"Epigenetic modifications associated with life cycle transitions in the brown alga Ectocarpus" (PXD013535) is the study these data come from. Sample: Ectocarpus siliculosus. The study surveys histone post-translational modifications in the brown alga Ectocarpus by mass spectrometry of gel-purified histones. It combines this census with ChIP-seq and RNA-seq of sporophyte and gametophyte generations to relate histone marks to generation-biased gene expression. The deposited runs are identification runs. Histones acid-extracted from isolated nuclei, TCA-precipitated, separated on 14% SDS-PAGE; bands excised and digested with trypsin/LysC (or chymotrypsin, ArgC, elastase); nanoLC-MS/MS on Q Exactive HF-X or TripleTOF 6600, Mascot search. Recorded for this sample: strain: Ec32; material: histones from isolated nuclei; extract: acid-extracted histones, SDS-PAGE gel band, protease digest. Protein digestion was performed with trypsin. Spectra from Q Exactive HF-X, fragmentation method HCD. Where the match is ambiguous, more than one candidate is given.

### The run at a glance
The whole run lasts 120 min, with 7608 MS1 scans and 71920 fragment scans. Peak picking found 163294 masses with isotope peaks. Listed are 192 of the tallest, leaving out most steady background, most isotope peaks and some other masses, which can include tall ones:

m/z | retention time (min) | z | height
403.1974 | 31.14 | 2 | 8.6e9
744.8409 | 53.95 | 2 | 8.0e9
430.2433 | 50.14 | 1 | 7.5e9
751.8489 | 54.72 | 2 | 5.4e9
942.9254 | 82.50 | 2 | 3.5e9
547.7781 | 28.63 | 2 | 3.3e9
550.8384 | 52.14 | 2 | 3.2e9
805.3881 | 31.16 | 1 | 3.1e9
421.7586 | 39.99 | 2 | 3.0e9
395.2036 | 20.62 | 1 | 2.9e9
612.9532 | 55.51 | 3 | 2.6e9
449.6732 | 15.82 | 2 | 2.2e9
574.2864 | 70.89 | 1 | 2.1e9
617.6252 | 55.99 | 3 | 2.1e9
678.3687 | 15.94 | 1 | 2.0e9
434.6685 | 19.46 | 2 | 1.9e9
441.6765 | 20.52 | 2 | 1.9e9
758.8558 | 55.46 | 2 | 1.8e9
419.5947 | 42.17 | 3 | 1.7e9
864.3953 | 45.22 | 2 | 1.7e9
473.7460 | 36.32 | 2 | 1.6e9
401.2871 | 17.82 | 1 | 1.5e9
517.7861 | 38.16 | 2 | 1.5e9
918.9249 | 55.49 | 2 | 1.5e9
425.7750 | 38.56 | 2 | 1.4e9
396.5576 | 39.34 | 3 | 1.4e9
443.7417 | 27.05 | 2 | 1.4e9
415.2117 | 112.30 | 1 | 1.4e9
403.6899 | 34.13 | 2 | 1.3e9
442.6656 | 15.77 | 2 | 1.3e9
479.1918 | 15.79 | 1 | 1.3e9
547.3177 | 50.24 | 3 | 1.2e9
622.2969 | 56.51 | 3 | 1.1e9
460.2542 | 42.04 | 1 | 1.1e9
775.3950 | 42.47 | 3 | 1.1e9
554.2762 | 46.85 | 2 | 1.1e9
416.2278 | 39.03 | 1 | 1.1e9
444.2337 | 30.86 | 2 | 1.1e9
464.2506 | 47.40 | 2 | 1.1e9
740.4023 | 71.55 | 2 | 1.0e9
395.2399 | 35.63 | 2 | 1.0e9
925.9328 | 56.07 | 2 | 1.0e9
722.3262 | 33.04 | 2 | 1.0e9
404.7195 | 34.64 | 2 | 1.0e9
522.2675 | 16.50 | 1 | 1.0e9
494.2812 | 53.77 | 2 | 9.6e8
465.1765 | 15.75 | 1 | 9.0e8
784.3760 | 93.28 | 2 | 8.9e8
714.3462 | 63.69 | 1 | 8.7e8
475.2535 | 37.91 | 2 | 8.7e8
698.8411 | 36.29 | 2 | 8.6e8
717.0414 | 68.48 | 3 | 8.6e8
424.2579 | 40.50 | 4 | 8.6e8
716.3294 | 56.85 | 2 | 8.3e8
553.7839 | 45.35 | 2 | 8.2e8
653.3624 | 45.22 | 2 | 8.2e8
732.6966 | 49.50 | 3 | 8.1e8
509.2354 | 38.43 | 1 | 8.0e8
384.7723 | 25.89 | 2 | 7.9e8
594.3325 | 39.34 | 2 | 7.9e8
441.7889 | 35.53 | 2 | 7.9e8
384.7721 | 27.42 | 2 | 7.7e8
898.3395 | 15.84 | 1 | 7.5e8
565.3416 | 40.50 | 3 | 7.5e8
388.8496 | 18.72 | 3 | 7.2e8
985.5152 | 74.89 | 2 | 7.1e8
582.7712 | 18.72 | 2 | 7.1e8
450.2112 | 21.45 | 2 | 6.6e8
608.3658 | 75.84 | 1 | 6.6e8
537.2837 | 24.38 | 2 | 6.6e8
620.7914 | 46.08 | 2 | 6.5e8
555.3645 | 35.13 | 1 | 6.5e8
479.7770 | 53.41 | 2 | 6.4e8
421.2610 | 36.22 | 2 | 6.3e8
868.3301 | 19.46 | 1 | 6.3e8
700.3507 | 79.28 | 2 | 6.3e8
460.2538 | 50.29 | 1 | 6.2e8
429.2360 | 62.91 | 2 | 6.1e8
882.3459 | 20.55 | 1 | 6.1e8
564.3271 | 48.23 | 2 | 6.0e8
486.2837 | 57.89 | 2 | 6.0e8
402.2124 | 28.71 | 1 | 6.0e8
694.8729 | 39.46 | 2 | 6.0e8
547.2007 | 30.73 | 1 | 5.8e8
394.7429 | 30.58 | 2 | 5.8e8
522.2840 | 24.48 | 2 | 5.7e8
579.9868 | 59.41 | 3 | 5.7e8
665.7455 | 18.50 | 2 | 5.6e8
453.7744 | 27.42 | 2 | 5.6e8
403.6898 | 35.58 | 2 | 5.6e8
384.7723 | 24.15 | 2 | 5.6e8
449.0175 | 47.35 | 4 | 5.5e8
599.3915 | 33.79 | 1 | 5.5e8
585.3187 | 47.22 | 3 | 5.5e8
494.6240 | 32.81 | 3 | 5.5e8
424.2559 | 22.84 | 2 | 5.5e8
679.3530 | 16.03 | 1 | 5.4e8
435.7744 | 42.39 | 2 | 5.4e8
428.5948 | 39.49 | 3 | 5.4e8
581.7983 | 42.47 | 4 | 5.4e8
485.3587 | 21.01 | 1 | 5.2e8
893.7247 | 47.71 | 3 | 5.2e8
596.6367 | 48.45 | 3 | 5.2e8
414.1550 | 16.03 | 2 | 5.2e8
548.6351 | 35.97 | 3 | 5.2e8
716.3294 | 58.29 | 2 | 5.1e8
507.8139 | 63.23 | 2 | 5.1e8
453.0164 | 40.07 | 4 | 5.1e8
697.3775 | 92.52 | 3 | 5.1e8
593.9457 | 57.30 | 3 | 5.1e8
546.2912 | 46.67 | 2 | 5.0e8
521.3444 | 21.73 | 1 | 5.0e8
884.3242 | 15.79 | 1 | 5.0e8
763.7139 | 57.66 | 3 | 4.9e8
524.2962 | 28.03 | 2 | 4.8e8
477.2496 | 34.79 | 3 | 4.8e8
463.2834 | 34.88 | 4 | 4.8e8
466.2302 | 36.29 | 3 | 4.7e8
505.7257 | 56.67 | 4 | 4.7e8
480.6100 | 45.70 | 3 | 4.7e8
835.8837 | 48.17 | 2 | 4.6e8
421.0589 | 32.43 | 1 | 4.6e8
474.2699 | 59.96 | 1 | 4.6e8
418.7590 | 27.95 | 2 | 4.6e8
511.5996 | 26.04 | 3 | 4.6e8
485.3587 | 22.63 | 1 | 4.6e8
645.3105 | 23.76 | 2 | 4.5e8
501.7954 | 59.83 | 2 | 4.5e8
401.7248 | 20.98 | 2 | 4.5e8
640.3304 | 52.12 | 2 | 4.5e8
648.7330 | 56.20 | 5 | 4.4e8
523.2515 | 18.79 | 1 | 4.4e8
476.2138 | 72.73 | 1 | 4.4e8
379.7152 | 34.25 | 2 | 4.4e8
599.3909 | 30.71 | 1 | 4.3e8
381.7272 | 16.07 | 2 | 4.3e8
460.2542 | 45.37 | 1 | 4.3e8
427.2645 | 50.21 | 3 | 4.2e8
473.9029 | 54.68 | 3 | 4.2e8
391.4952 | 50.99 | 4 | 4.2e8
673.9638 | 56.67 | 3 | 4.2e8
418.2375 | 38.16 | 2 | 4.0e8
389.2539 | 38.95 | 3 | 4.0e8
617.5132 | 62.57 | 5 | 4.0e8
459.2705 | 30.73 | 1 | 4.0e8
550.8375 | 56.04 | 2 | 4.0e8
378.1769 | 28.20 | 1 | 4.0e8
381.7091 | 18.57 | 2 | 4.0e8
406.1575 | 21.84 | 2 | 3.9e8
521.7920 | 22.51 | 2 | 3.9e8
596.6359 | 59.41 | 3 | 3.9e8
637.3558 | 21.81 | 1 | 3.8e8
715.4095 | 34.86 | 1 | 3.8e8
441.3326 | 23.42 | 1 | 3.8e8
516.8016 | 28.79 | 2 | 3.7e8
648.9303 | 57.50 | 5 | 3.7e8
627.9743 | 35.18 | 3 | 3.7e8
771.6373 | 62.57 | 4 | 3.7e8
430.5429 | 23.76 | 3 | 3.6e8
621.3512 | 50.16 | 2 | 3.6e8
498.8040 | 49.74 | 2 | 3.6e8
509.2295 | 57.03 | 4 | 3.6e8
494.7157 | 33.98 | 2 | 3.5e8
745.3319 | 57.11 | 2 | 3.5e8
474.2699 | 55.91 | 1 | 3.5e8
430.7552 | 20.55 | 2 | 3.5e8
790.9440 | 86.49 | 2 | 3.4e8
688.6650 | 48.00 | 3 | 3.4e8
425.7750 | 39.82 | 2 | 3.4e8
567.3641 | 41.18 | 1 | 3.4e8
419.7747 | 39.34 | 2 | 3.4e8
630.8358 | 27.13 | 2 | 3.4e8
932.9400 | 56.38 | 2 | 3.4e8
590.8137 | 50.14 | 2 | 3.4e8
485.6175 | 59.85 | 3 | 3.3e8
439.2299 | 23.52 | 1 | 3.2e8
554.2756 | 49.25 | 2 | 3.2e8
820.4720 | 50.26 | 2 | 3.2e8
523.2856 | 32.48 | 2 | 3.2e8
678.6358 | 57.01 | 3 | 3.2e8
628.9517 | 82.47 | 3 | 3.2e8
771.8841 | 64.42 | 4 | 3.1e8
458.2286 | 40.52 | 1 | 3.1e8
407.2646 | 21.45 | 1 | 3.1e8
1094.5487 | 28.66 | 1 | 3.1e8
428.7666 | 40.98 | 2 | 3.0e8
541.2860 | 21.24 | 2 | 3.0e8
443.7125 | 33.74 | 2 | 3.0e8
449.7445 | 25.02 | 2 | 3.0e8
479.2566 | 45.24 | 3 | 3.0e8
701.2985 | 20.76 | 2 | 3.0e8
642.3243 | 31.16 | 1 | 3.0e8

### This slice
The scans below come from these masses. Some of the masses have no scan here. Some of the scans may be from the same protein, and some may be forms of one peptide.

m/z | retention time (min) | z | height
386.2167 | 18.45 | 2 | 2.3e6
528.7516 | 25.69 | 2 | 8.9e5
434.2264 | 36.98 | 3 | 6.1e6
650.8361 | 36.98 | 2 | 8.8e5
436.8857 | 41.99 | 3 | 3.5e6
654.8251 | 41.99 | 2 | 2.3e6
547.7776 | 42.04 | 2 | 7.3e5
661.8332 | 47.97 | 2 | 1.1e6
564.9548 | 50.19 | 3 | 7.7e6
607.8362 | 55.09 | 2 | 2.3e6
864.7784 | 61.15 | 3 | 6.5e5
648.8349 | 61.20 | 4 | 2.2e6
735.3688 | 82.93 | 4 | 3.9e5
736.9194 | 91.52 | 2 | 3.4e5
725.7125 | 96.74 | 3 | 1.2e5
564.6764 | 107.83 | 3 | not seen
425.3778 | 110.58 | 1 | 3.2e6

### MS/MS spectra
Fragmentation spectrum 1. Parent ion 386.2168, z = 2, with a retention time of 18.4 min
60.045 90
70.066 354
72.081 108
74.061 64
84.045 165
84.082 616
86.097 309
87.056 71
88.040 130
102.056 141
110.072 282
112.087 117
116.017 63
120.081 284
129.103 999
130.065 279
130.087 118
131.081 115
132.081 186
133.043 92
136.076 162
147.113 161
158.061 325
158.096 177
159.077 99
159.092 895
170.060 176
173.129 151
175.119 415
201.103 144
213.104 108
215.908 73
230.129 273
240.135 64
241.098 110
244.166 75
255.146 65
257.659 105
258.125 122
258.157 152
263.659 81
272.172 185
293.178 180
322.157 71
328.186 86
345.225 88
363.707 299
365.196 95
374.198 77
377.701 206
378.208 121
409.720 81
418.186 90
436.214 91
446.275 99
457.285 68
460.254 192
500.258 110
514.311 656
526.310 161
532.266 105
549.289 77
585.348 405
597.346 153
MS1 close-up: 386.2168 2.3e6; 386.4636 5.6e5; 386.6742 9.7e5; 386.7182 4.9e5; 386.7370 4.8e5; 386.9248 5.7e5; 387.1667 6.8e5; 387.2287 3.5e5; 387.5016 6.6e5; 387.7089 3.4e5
Interpretation: WAGGKPR
Reliability: near certain
Assignments: 70.066 = imm. P; 84.082 = imm. K-NH3; 112.087 = imm. R-NH3; 159.092 = imm. W; 175.119 = y1; 230.129 = a2; 255.146 = y2-NH3; 257.659 = y5 2+; 258.125 = b2; 272.172 = y2; 293.178 = y6 2+; 377.701 = p-NH3 2+; 457.285 = y4; 500.258 = b5; 514.311 = y5; 585.348 = y6

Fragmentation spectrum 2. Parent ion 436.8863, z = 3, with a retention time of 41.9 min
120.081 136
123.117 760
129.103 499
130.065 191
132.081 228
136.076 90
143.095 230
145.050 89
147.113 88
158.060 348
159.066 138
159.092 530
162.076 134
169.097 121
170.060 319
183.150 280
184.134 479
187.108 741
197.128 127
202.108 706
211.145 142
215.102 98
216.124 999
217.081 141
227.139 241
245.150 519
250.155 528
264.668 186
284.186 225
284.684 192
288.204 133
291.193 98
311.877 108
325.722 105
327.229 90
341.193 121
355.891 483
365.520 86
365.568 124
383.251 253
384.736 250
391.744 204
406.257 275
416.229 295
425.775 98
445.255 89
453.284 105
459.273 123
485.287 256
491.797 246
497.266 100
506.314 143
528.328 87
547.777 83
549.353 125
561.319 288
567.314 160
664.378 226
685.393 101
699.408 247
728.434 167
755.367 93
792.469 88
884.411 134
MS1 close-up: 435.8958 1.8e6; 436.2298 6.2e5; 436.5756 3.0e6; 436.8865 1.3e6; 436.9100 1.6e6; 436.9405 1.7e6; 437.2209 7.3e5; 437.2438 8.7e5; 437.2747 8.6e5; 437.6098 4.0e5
Interpretation: DVPLEAEVDHGK
Reliability: very likely
Assignments: 129.103 = y1-H2O; 147.113 = y1; 187.108 = a2; 215.102 = b2; 341.193 = y3; 365.520 = y10 3+; 547.777 = y10 2+; 755.367 = y7; 884.411 = y8

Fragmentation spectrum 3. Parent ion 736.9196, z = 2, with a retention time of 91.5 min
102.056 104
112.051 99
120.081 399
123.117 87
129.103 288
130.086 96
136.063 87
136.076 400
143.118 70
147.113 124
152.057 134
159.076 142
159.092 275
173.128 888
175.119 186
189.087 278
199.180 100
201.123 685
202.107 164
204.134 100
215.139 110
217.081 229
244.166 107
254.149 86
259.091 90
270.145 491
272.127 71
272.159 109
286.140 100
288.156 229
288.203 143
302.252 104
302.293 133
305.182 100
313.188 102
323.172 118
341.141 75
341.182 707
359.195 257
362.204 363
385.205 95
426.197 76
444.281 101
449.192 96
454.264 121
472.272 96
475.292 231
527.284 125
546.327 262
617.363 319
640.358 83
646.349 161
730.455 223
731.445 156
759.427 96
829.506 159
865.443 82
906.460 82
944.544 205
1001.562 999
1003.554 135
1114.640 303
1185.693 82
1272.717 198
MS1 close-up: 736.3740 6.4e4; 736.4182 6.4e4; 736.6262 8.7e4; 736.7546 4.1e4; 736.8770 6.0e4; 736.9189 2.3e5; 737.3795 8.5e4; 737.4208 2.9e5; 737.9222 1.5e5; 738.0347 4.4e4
Interpretation: SLSALGDVIAALGTGK
Reliability: near certain
Assignments: 129.103 = y1-H2O; 130.086 = y1-NH3; 147.113 = y1; 159.076 = int(SA); 173.128 = a2; 201.123 = b2; 204.134 = y2; 254.149 = int(LSA-H2O); 270.145 = b3-H2O; 272.127 = int(GDV); 272.159 = int(LSA); 286.140 = int(LGD); 288.156 = b3; 305.182 = y3; 313.188 = int(AALG); 341.182 = b4-H2O; 359.195 = b4; 362.204 = y4; 444.281 = a5; 454.264 = b5-H2O; 472.272 = b5; 475.292 = y5; 546.327 = y6; 617.363 = y7; 730.455 = y8; 829.506 = y9; 944.544 = y10; 1001.562 = y11; 1114.640 = y12; 1185.693 = y13; 1272.717 = y14

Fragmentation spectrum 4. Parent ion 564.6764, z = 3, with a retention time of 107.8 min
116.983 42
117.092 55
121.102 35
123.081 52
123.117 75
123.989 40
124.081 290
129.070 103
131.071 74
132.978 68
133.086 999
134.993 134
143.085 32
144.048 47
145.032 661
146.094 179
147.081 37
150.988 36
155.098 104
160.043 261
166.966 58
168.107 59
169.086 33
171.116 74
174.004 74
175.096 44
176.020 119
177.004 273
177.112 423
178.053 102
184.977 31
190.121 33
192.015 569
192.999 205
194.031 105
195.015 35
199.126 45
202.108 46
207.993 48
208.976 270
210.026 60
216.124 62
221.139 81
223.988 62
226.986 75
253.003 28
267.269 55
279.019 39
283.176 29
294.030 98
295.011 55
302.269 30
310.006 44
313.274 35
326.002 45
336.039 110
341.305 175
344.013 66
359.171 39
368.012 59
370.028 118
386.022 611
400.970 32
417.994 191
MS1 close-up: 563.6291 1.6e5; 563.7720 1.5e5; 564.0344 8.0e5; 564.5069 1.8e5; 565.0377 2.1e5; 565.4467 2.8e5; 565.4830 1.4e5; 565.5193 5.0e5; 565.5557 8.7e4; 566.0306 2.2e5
Interpretation: no peptide assigned

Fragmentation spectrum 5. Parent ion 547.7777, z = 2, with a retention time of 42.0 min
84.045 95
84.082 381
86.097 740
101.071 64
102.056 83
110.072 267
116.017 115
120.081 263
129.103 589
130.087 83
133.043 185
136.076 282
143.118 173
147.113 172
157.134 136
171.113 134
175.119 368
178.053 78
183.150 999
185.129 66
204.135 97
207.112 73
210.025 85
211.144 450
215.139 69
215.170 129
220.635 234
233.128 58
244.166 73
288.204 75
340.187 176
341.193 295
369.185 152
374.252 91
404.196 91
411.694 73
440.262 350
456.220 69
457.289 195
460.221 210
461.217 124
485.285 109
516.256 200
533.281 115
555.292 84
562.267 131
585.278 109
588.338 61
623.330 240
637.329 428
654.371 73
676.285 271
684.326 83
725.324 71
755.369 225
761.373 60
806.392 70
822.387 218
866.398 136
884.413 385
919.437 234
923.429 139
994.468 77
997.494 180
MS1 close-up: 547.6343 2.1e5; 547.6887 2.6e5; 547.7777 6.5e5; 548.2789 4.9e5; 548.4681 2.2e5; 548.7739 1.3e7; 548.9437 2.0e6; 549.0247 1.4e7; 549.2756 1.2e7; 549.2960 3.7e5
Against scan 2, the neutral mass is about 214.10 Da lighter. Recurring here: scan 2's y1, y3, y7 and y8.
Interpretation: PLEAEVDHGK
Reliability: near certain
Assignments: 84.045 = imm. E-H2O; 84.082 = imm. K-NH3; 86.097 = imm. L/I; 102.056 = imm. E; 110.072 = imm. H; 129.103 = y1-H2O; 130.087 = y1-NH3; 147.113 = y1; 183.150 = a2; 204.135 = y2; 211.144 = b2; 340.187 = b3; 341.193 = y3; 369.185 = y7-H2O 2+; 456.220 = y4; 555.292 = y5; 684.326 = y6; 755.369 = y7; 866.398 = y8-H2O; 884.413 = y8; 997.494 = y9

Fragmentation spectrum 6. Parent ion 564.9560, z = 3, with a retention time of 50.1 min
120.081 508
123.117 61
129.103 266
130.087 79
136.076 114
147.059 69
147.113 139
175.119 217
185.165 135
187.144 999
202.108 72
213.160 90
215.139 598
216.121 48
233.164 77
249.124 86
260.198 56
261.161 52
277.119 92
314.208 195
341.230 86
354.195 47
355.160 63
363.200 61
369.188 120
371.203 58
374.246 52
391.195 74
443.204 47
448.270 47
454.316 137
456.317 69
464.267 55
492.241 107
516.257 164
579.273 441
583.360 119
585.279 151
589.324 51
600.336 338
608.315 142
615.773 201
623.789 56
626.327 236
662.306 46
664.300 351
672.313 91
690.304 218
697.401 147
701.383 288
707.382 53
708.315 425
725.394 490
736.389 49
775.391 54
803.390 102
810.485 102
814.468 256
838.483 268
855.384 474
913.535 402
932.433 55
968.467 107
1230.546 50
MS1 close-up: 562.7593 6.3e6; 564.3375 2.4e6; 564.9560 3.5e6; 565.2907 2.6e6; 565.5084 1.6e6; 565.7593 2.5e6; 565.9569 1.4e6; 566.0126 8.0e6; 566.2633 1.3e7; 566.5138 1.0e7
Interpretation: VRDPGTVLFESTSER
Reliability: near certain
Assignments: 120.081 = b2-NH3 2+; 175.119 = y1; 354.195 = b7-H2O 2+; 363.200 = b7 2+; 369.188 = int(RDP); 371.203 = b3; 391.195 = y3; 492.241 = y4; 579.273 = y5; 608.315 = b6-H2O; 626.327 = b6; 690.304 = y6-H2O; 697.401 = a7; 707.382 = b7-H2O; 708.315 = y6; 725.394 = b7; 810.485 = a8; 838.483 = b8; 855.384 = y7; 968.467 = y8
Probable co-eluting peptide: TIVLTPEQVK/2 at m/z 564.34, with 147.113 = y1; 215.139 = b2; 314.208 = b3; 600.336 = y5; 701.383 = y6; 814.468 = y7; 913.535 = y8

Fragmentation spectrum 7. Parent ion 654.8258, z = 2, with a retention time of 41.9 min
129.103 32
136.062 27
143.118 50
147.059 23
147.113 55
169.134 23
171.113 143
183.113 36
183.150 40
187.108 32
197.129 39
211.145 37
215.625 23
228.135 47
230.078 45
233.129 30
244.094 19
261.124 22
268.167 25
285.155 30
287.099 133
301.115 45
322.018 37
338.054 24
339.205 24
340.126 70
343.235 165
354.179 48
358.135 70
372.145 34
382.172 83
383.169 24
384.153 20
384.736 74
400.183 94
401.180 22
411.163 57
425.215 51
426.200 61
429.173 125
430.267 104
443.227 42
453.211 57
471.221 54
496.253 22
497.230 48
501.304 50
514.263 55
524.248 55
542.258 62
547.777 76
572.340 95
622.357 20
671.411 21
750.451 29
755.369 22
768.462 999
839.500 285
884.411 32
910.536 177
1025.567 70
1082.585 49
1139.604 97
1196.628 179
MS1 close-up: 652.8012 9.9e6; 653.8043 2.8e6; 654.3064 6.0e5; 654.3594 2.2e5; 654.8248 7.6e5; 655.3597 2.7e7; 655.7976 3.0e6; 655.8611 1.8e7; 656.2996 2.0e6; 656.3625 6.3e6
Same neutral mass as scan 2, at another charge and at about the same time. The peaks in common include scan 2's y1, y7, y8 and y10 2+.
Interpretation: DVPLEAEVDHGK
Reliability: very likely
Assignments: 129.103 = y1-H2O; 147.113 = y1; 187.108 = a2; 547.777 = y10 2+; 755.369 = y7; 884.411 = y8
Probable co-eluting peptide: LGGGDAAPVAASPVK/2 at m/z 655.36, with 171.113 = b2; 228.135 = b3; 285.155 = b4; 343.235 = y3; 400.183 = b5; 430.267 = y4; 471.221 = b6; 501.304 = y5; 542.258 = b7; 572.340 = y6; 671.411 = y7; 768.462 = y8; 839.500 = y9; 910.536 = y10; 1025.567 = y11; 1082.585 = y12; 1139.604 = y13; 1196.628 = y14

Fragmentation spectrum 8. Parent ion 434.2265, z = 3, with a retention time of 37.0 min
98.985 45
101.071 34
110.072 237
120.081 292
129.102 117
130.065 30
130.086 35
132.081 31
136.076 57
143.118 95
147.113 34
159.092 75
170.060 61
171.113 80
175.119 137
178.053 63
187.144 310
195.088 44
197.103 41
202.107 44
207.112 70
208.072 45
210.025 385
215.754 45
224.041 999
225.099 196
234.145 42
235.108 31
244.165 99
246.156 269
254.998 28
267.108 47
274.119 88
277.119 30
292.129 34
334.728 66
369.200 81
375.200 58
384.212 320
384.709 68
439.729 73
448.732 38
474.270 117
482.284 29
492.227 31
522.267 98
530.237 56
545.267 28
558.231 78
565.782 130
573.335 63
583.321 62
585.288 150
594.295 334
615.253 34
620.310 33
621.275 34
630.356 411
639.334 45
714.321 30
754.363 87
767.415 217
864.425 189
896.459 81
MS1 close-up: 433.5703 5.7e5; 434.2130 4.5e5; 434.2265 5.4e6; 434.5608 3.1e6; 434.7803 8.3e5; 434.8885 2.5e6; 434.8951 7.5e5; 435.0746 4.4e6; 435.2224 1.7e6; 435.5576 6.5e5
Interpretation: LGSFEHGVVEAR
Reliability: near certain
Assignments: 110.072 = imm. H; 120.081 = imm. F; 143.118 = a2; 171.113 = b2; 175.119 = y1; 195.088 = int(HG); 207.112 = int(SF-CO); 235.108 = int(SF); 246.156 = y2; 267.108 = int(EH); 274.119 = int(GSF-H2O); 277.119 = int(FE); 292.129 = int(GSF); 375.200 = y3; 384.212 = y7 2+; 439.729 = y8-H2O 2+; 448.732 = y8 2+; 474.270 = y4; 522.267 = y9 2+; 565.782 = y10 2+; 573.335 = y5; 585.288 = y11-H2O 2+; 594.295 = y11 2+; 630.356 = y6; 767.415 = y7; 896.459 = y8

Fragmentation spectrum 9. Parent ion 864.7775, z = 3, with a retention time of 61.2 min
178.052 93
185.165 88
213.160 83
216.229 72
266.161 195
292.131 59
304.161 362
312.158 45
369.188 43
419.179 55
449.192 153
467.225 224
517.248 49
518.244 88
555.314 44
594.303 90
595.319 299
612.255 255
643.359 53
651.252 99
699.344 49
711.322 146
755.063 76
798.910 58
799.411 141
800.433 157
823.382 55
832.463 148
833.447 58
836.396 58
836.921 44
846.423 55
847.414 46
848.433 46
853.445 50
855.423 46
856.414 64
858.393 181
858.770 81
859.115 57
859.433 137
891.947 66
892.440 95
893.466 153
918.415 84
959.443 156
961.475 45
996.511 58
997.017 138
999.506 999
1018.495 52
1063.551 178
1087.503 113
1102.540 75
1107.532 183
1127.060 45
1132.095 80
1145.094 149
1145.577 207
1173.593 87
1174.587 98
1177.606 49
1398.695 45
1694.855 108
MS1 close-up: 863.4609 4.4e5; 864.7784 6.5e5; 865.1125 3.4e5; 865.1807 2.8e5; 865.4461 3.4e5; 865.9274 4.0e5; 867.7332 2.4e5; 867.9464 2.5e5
Interpretation: [Acetyl]-TSVHKPDLSGLPTFNVAGGRPDER
Reliability: very likely
Assignments: 304.161 = y2; 312.158 = b3-H2O; 369.188 = int(RPD); 467.225 = b4; 595.319 = b5; 699.344 = y13-H2O 2+; 836.921 = y16 2+; 858.770 = p-H2O 3+; 893.466 = y17 2+; 999.506 = y19 2+; 1063.551 = y20 2+; 1132.095 = y21 2+; 1145.094 = b22 2+

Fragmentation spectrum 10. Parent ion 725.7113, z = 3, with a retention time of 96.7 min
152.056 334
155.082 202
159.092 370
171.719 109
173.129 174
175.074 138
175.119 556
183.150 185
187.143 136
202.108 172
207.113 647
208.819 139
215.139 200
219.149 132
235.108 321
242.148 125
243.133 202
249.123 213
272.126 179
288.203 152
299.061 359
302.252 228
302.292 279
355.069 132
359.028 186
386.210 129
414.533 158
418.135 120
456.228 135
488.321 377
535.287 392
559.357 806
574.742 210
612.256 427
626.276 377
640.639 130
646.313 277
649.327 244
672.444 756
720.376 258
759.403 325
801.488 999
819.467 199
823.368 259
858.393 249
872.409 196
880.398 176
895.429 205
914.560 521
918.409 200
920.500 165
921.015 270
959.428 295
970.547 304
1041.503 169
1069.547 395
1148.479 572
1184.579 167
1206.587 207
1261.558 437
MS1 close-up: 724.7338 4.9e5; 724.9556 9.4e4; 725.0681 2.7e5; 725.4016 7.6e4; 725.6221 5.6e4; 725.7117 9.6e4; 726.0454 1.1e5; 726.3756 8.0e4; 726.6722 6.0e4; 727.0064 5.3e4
Interpretation: AM[Oxidation]EGEKLEDEIIEIATVLR
Reliability: very likely
Assignments: 155.082 = b2-CH4SO; 175.119 = y1; 288.203 = y2; 488.321 = y4; 559.357 = y5; 574.742 = b10 2+; 672.444 = y6; 801.488 = y7; 914.560 = y8; 1148.479 = b10; 1261.558 = b11

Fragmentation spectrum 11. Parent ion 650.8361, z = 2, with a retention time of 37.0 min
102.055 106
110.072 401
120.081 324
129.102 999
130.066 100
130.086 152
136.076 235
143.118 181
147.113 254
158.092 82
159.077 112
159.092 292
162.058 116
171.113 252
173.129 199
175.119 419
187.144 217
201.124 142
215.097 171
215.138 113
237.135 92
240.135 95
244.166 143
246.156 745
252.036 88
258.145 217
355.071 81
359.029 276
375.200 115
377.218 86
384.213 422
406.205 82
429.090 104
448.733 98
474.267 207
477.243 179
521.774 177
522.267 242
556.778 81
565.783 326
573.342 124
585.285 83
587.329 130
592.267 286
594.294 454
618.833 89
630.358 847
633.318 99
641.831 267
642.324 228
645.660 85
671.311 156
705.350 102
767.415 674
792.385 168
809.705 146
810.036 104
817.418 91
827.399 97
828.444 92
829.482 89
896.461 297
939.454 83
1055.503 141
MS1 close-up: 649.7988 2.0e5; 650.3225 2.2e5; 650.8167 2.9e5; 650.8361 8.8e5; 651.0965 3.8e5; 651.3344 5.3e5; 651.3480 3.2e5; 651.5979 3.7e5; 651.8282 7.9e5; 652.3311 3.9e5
Same neutral mass as scan 8, in a different charge state and at about the same time. The peaks in common include scan 8's y6, y7, y7 2+, y8, y8 2+, y9 2+, y10 2+ and y11 2+.
Interpretation: LGSFEHGVVEAR
Reliability: near certain
Assignments: 102.055 = imm. E; 110.072 = imm. H; 120.081 = imm. F; 143.118 = a2; 158.092 = y1-NH3; 171.113 = b2; 175.119 = y1; 240.135 = b3-H2O; 246.156 = y2; 258.145 = b3; 375.200 = y3; 384.213 = y7 2+; 448.733 = y8 2+; 474.267 = y4; 522.267 = y9 2+; 556.778 = y10-H2O 2+; 565.783 = y10 2+; 585.285 = y11-H2O 2+; 594.294 = y11 2+; 630.358 = y6; 641.831 = p-H2O 2+; 642.324 = p-NH3 2+; 671.311 = b6; 767.415 = y7; 827.399 = b8; 896.461 = y8

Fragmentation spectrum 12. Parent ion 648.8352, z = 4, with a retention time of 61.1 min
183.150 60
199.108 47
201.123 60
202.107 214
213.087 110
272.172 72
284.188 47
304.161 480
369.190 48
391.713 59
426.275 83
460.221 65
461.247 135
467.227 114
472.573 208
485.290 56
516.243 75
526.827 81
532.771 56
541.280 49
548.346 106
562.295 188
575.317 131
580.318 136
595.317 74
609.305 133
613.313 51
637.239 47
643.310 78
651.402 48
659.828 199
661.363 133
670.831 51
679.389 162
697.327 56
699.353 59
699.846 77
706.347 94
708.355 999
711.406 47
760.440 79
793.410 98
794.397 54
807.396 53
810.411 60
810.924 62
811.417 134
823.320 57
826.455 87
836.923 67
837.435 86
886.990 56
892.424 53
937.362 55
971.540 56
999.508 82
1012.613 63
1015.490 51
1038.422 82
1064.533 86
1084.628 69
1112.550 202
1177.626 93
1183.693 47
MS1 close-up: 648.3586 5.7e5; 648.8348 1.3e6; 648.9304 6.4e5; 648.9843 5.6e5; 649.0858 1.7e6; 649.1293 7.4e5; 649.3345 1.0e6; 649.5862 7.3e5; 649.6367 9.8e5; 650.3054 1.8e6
The same neutral mass as scan 9, at another charge and at about the same time. Recurring here: that scan's b4, b5, y2, y16 2+ and y19 2+.
Interpretation: [Acetyl]-TSVHKPDLSGLPTFNVAGGRPDER
Reliability: very likely
Assignments: 199.108 = b5 3+; 201.123 = int(LS); 213.087 = b2-H2O; 304.161 = y2; 369.190 = int(RPD); 460.221 = int(PTFN); 467.227 = b4; 472.573 = y13 3+; 516.243 = y4; 532.771 = b10 2+; 580.318 = b11-H2O 2+; 595.317 = b5; 609.305 = y11 2+; 659.828 = y12 2+; 699.353 = y13-H2O 2+; 699.846 = y13-NH3 2+; 708.355 = y13 2+; 793.410 = y15 2+; 807.396 = b7; 810.411 = b15-NH3 2+; 836.923 = y16 2+; 999.508 = y19 2+; 1064.533 = b10; 1177.626 = b11

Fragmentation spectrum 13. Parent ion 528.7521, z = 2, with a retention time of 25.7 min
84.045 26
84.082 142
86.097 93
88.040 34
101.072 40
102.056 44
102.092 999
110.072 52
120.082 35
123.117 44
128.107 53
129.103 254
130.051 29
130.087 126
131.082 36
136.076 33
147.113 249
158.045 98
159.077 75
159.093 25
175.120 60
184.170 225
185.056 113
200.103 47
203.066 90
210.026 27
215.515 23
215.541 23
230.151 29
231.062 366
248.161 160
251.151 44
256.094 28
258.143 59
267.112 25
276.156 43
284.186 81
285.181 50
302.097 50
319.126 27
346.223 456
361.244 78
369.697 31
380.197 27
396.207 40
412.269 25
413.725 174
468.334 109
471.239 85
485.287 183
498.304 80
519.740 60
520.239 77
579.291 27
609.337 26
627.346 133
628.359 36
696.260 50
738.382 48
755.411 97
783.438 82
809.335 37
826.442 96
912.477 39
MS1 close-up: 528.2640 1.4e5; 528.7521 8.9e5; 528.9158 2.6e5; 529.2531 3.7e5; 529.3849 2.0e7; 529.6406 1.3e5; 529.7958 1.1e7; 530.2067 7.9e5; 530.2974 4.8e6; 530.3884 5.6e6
Interpretation: no peptide assigned

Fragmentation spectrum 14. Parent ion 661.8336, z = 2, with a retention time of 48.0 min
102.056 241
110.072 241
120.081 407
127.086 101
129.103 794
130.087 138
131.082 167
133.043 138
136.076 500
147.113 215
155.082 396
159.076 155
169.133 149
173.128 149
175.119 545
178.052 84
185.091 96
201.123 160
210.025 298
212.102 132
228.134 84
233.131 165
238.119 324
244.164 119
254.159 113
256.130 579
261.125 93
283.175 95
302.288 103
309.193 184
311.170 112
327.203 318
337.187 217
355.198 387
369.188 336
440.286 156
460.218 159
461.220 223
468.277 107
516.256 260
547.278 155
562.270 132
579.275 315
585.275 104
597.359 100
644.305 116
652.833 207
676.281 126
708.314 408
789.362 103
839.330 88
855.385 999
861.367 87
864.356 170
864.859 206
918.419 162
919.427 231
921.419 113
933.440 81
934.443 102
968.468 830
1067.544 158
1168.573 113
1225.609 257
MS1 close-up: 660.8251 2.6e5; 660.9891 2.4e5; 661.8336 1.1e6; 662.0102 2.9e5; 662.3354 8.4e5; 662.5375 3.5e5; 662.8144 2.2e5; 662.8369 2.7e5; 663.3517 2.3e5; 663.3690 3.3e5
Compared with scan 6, the neutral mass is about 370.19 Da lighter. Shared peaks include that scan's y1, y5, y6, y7 and y8. Shifted by that mass: scan 6's b6 to 256.130 (b3 here), b7 to 355.198 (b4 here), b8 to 468.277 (b5 here).
Interpretation: PGTVLFESTSER
Reliability: near certain
Assignments: 102.056 = imm. E; 120.081 = imm. F; 127.086 = a2; 131.082 = int(GT-CO); 155.082 = b2; 159.076 = int(GT); 173.128 = int(TV-CO); 175.119 = y1; 201.123 = int(TV); 228.134 = a3; 238.119 = b3-H2O; 256.130 = b3; 327.203 = a4; 337.187 = b4-H2O; 355.198 = b4; 440.286 = a5; 468.277 = b5; 579.275 = y5; 652.833 = p-H2O 2+; 708.314 = y6; 855.385 = y7; 968.468 = y8; 1067.544 = y9; 1225.609 = y11

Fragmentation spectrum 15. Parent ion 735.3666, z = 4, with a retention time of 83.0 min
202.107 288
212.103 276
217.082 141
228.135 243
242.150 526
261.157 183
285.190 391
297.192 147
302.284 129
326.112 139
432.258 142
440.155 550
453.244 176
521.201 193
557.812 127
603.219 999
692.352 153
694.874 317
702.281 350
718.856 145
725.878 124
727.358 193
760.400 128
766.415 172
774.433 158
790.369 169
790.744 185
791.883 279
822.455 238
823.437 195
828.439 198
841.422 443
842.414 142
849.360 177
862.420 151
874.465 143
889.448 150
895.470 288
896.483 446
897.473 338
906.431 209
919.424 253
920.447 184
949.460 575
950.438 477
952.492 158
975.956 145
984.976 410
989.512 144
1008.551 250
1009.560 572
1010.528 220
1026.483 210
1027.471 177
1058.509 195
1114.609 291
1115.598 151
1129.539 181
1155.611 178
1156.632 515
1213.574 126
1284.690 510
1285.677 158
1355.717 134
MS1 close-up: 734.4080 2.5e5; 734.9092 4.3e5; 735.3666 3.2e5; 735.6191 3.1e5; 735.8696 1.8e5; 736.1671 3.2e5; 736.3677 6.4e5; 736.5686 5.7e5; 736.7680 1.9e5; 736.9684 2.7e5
Interpretation: GGPLQVQAAFASEVEQLWHEGGQKENK as its M+1 isotope
Reliability: very likely
Could also be: GGPLQVQ[Deamidated]AAFASEVEQLWHEGGQKENK, long shot
Deamidation and a 13C precursor both add about 1 Da.
Assignments (best match): 212.103 = b3; 261.157 = y2; 453.244 = b5; 718.856 = y12-NH3 2+; 727.358 = y12 2+; 760.400 = y7; 791.883 = y13 2+; 822.455 = b9; 841.422 = y14 2+; 889.448 = y8; 949.460 = y16 2+; 952.492 = b10-NH3; 975.956 = y17-H2O 2+; 984.976 = y17 2+; 1026.483 = y9; 1058.509 = y18 2+; 1129.539 = y20 2+; 1355.717 = b14

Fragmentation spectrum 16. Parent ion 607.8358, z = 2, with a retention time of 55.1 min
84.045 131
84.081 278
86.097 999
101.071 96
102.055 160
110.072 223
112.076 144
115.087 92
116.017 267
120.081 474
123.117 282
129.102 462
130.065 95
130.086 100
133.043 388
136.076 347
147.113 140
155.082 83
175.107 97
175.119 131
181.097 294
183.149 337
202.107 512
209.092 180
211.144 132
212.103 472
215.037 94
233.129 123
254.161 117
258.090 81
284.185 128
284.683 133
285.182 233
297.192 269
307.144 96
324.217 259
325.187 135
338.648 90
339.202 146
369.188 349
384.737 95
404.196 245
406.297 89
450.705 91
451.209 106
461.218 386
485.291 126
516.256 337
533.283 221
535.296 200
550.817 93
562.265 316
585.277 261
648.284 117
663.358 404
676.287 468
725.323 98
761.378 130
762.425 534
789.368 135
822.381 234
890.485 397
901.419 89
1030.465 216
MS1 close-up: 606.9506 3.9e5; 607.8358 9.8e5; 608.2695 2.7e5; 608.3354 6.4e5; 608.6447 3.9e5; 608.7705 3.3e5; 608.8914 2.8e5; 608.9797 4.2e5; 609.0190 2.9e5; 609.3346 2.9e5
Interpretation: GGPLQVQAAFAR
Reliability: near certain
Assignments: 84.045 = imm. Q-NH3; 86.097 = imm. L/I; 101.071 = imm. Q; 120.081 = imm. F; 175.119 = y1; 212.103 = b3; 297.192 = a4; 325.187 = b4; 339.202 = int(PLQ); 535.296 = y5; 550.817 = y10 2+; 663.358 = y6; 762.425 = y7; 890.485 = y8

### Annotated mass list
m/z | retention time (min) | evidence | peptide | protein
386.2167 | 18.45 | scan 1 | WAGGKPR | Uncharacterized protein (D7G2G2)
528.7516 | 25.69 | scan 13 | not assigned | -
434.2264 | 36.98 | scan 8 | LGSFEHGVVEAR | Uncharacterized protein (D7G2G2)
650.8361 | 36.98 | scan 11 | LGSFEHGVVEAR | Uncharacterized protein (D7G2G2)
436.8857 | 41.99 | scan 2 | DVPLEAEVDHGK | Uncharacterized protein (D7G2G2)
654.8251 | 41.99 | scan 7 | DVPLEAEVDHGK | Uncharacterized protein (D7G2G2)
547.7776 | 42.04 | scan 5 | PLEAEVDHGK | Uncharacterized protein (D7G2G2)
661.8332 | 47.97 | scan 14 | PGTVLFESTSER | Uncharacterized protein (D7G2G2)
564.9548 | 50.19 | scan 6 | VRDPGTVLFESTSER | Uncharacterized protein (D7G2G2)
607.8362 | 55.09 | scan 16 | GGPLQVQAAFAR | Uncharacterized protein (D7G2G2)
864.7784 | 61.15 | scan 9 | [Acetyl]-TSVHKPDLSGLPTFNVAGGRPDER | Uncharacterized protein (D7G2G2)
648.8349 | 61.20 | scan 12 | [Acetyl]-TSVHKPDLSGLPTFNVAGGRPDER | Uncharacterized protein (D7G2G2)
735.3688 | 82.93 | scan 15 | GGPLQVQAAFASEVEQLWHEGGQKENK as its M+1 isotope | a variant or close relative of Uncharacterized protein (D7G2G2)
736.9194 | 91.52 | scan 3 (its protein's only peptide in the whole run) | SLSALGDVIAALGTGK | Kinesin-like protein (D8LLR6) (rests on one peptide)
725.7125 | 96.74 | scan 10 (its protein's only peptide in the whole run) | AM[Oxidation]EGEKLEDEIIEIATVLR | Uncharacterized protein (D7FKG2) (rests on one peptide)
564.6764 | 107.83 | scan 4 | not assigned | -
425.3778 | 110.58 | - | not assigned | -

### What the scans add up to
- Scans 1, 2, 5, 6, 7, 8, 9, 11, 12, 14, 15 and 16: 9 peptides of Uncharacterized protein (Esi_0474_0015, D7G2G2) or of its close relatives.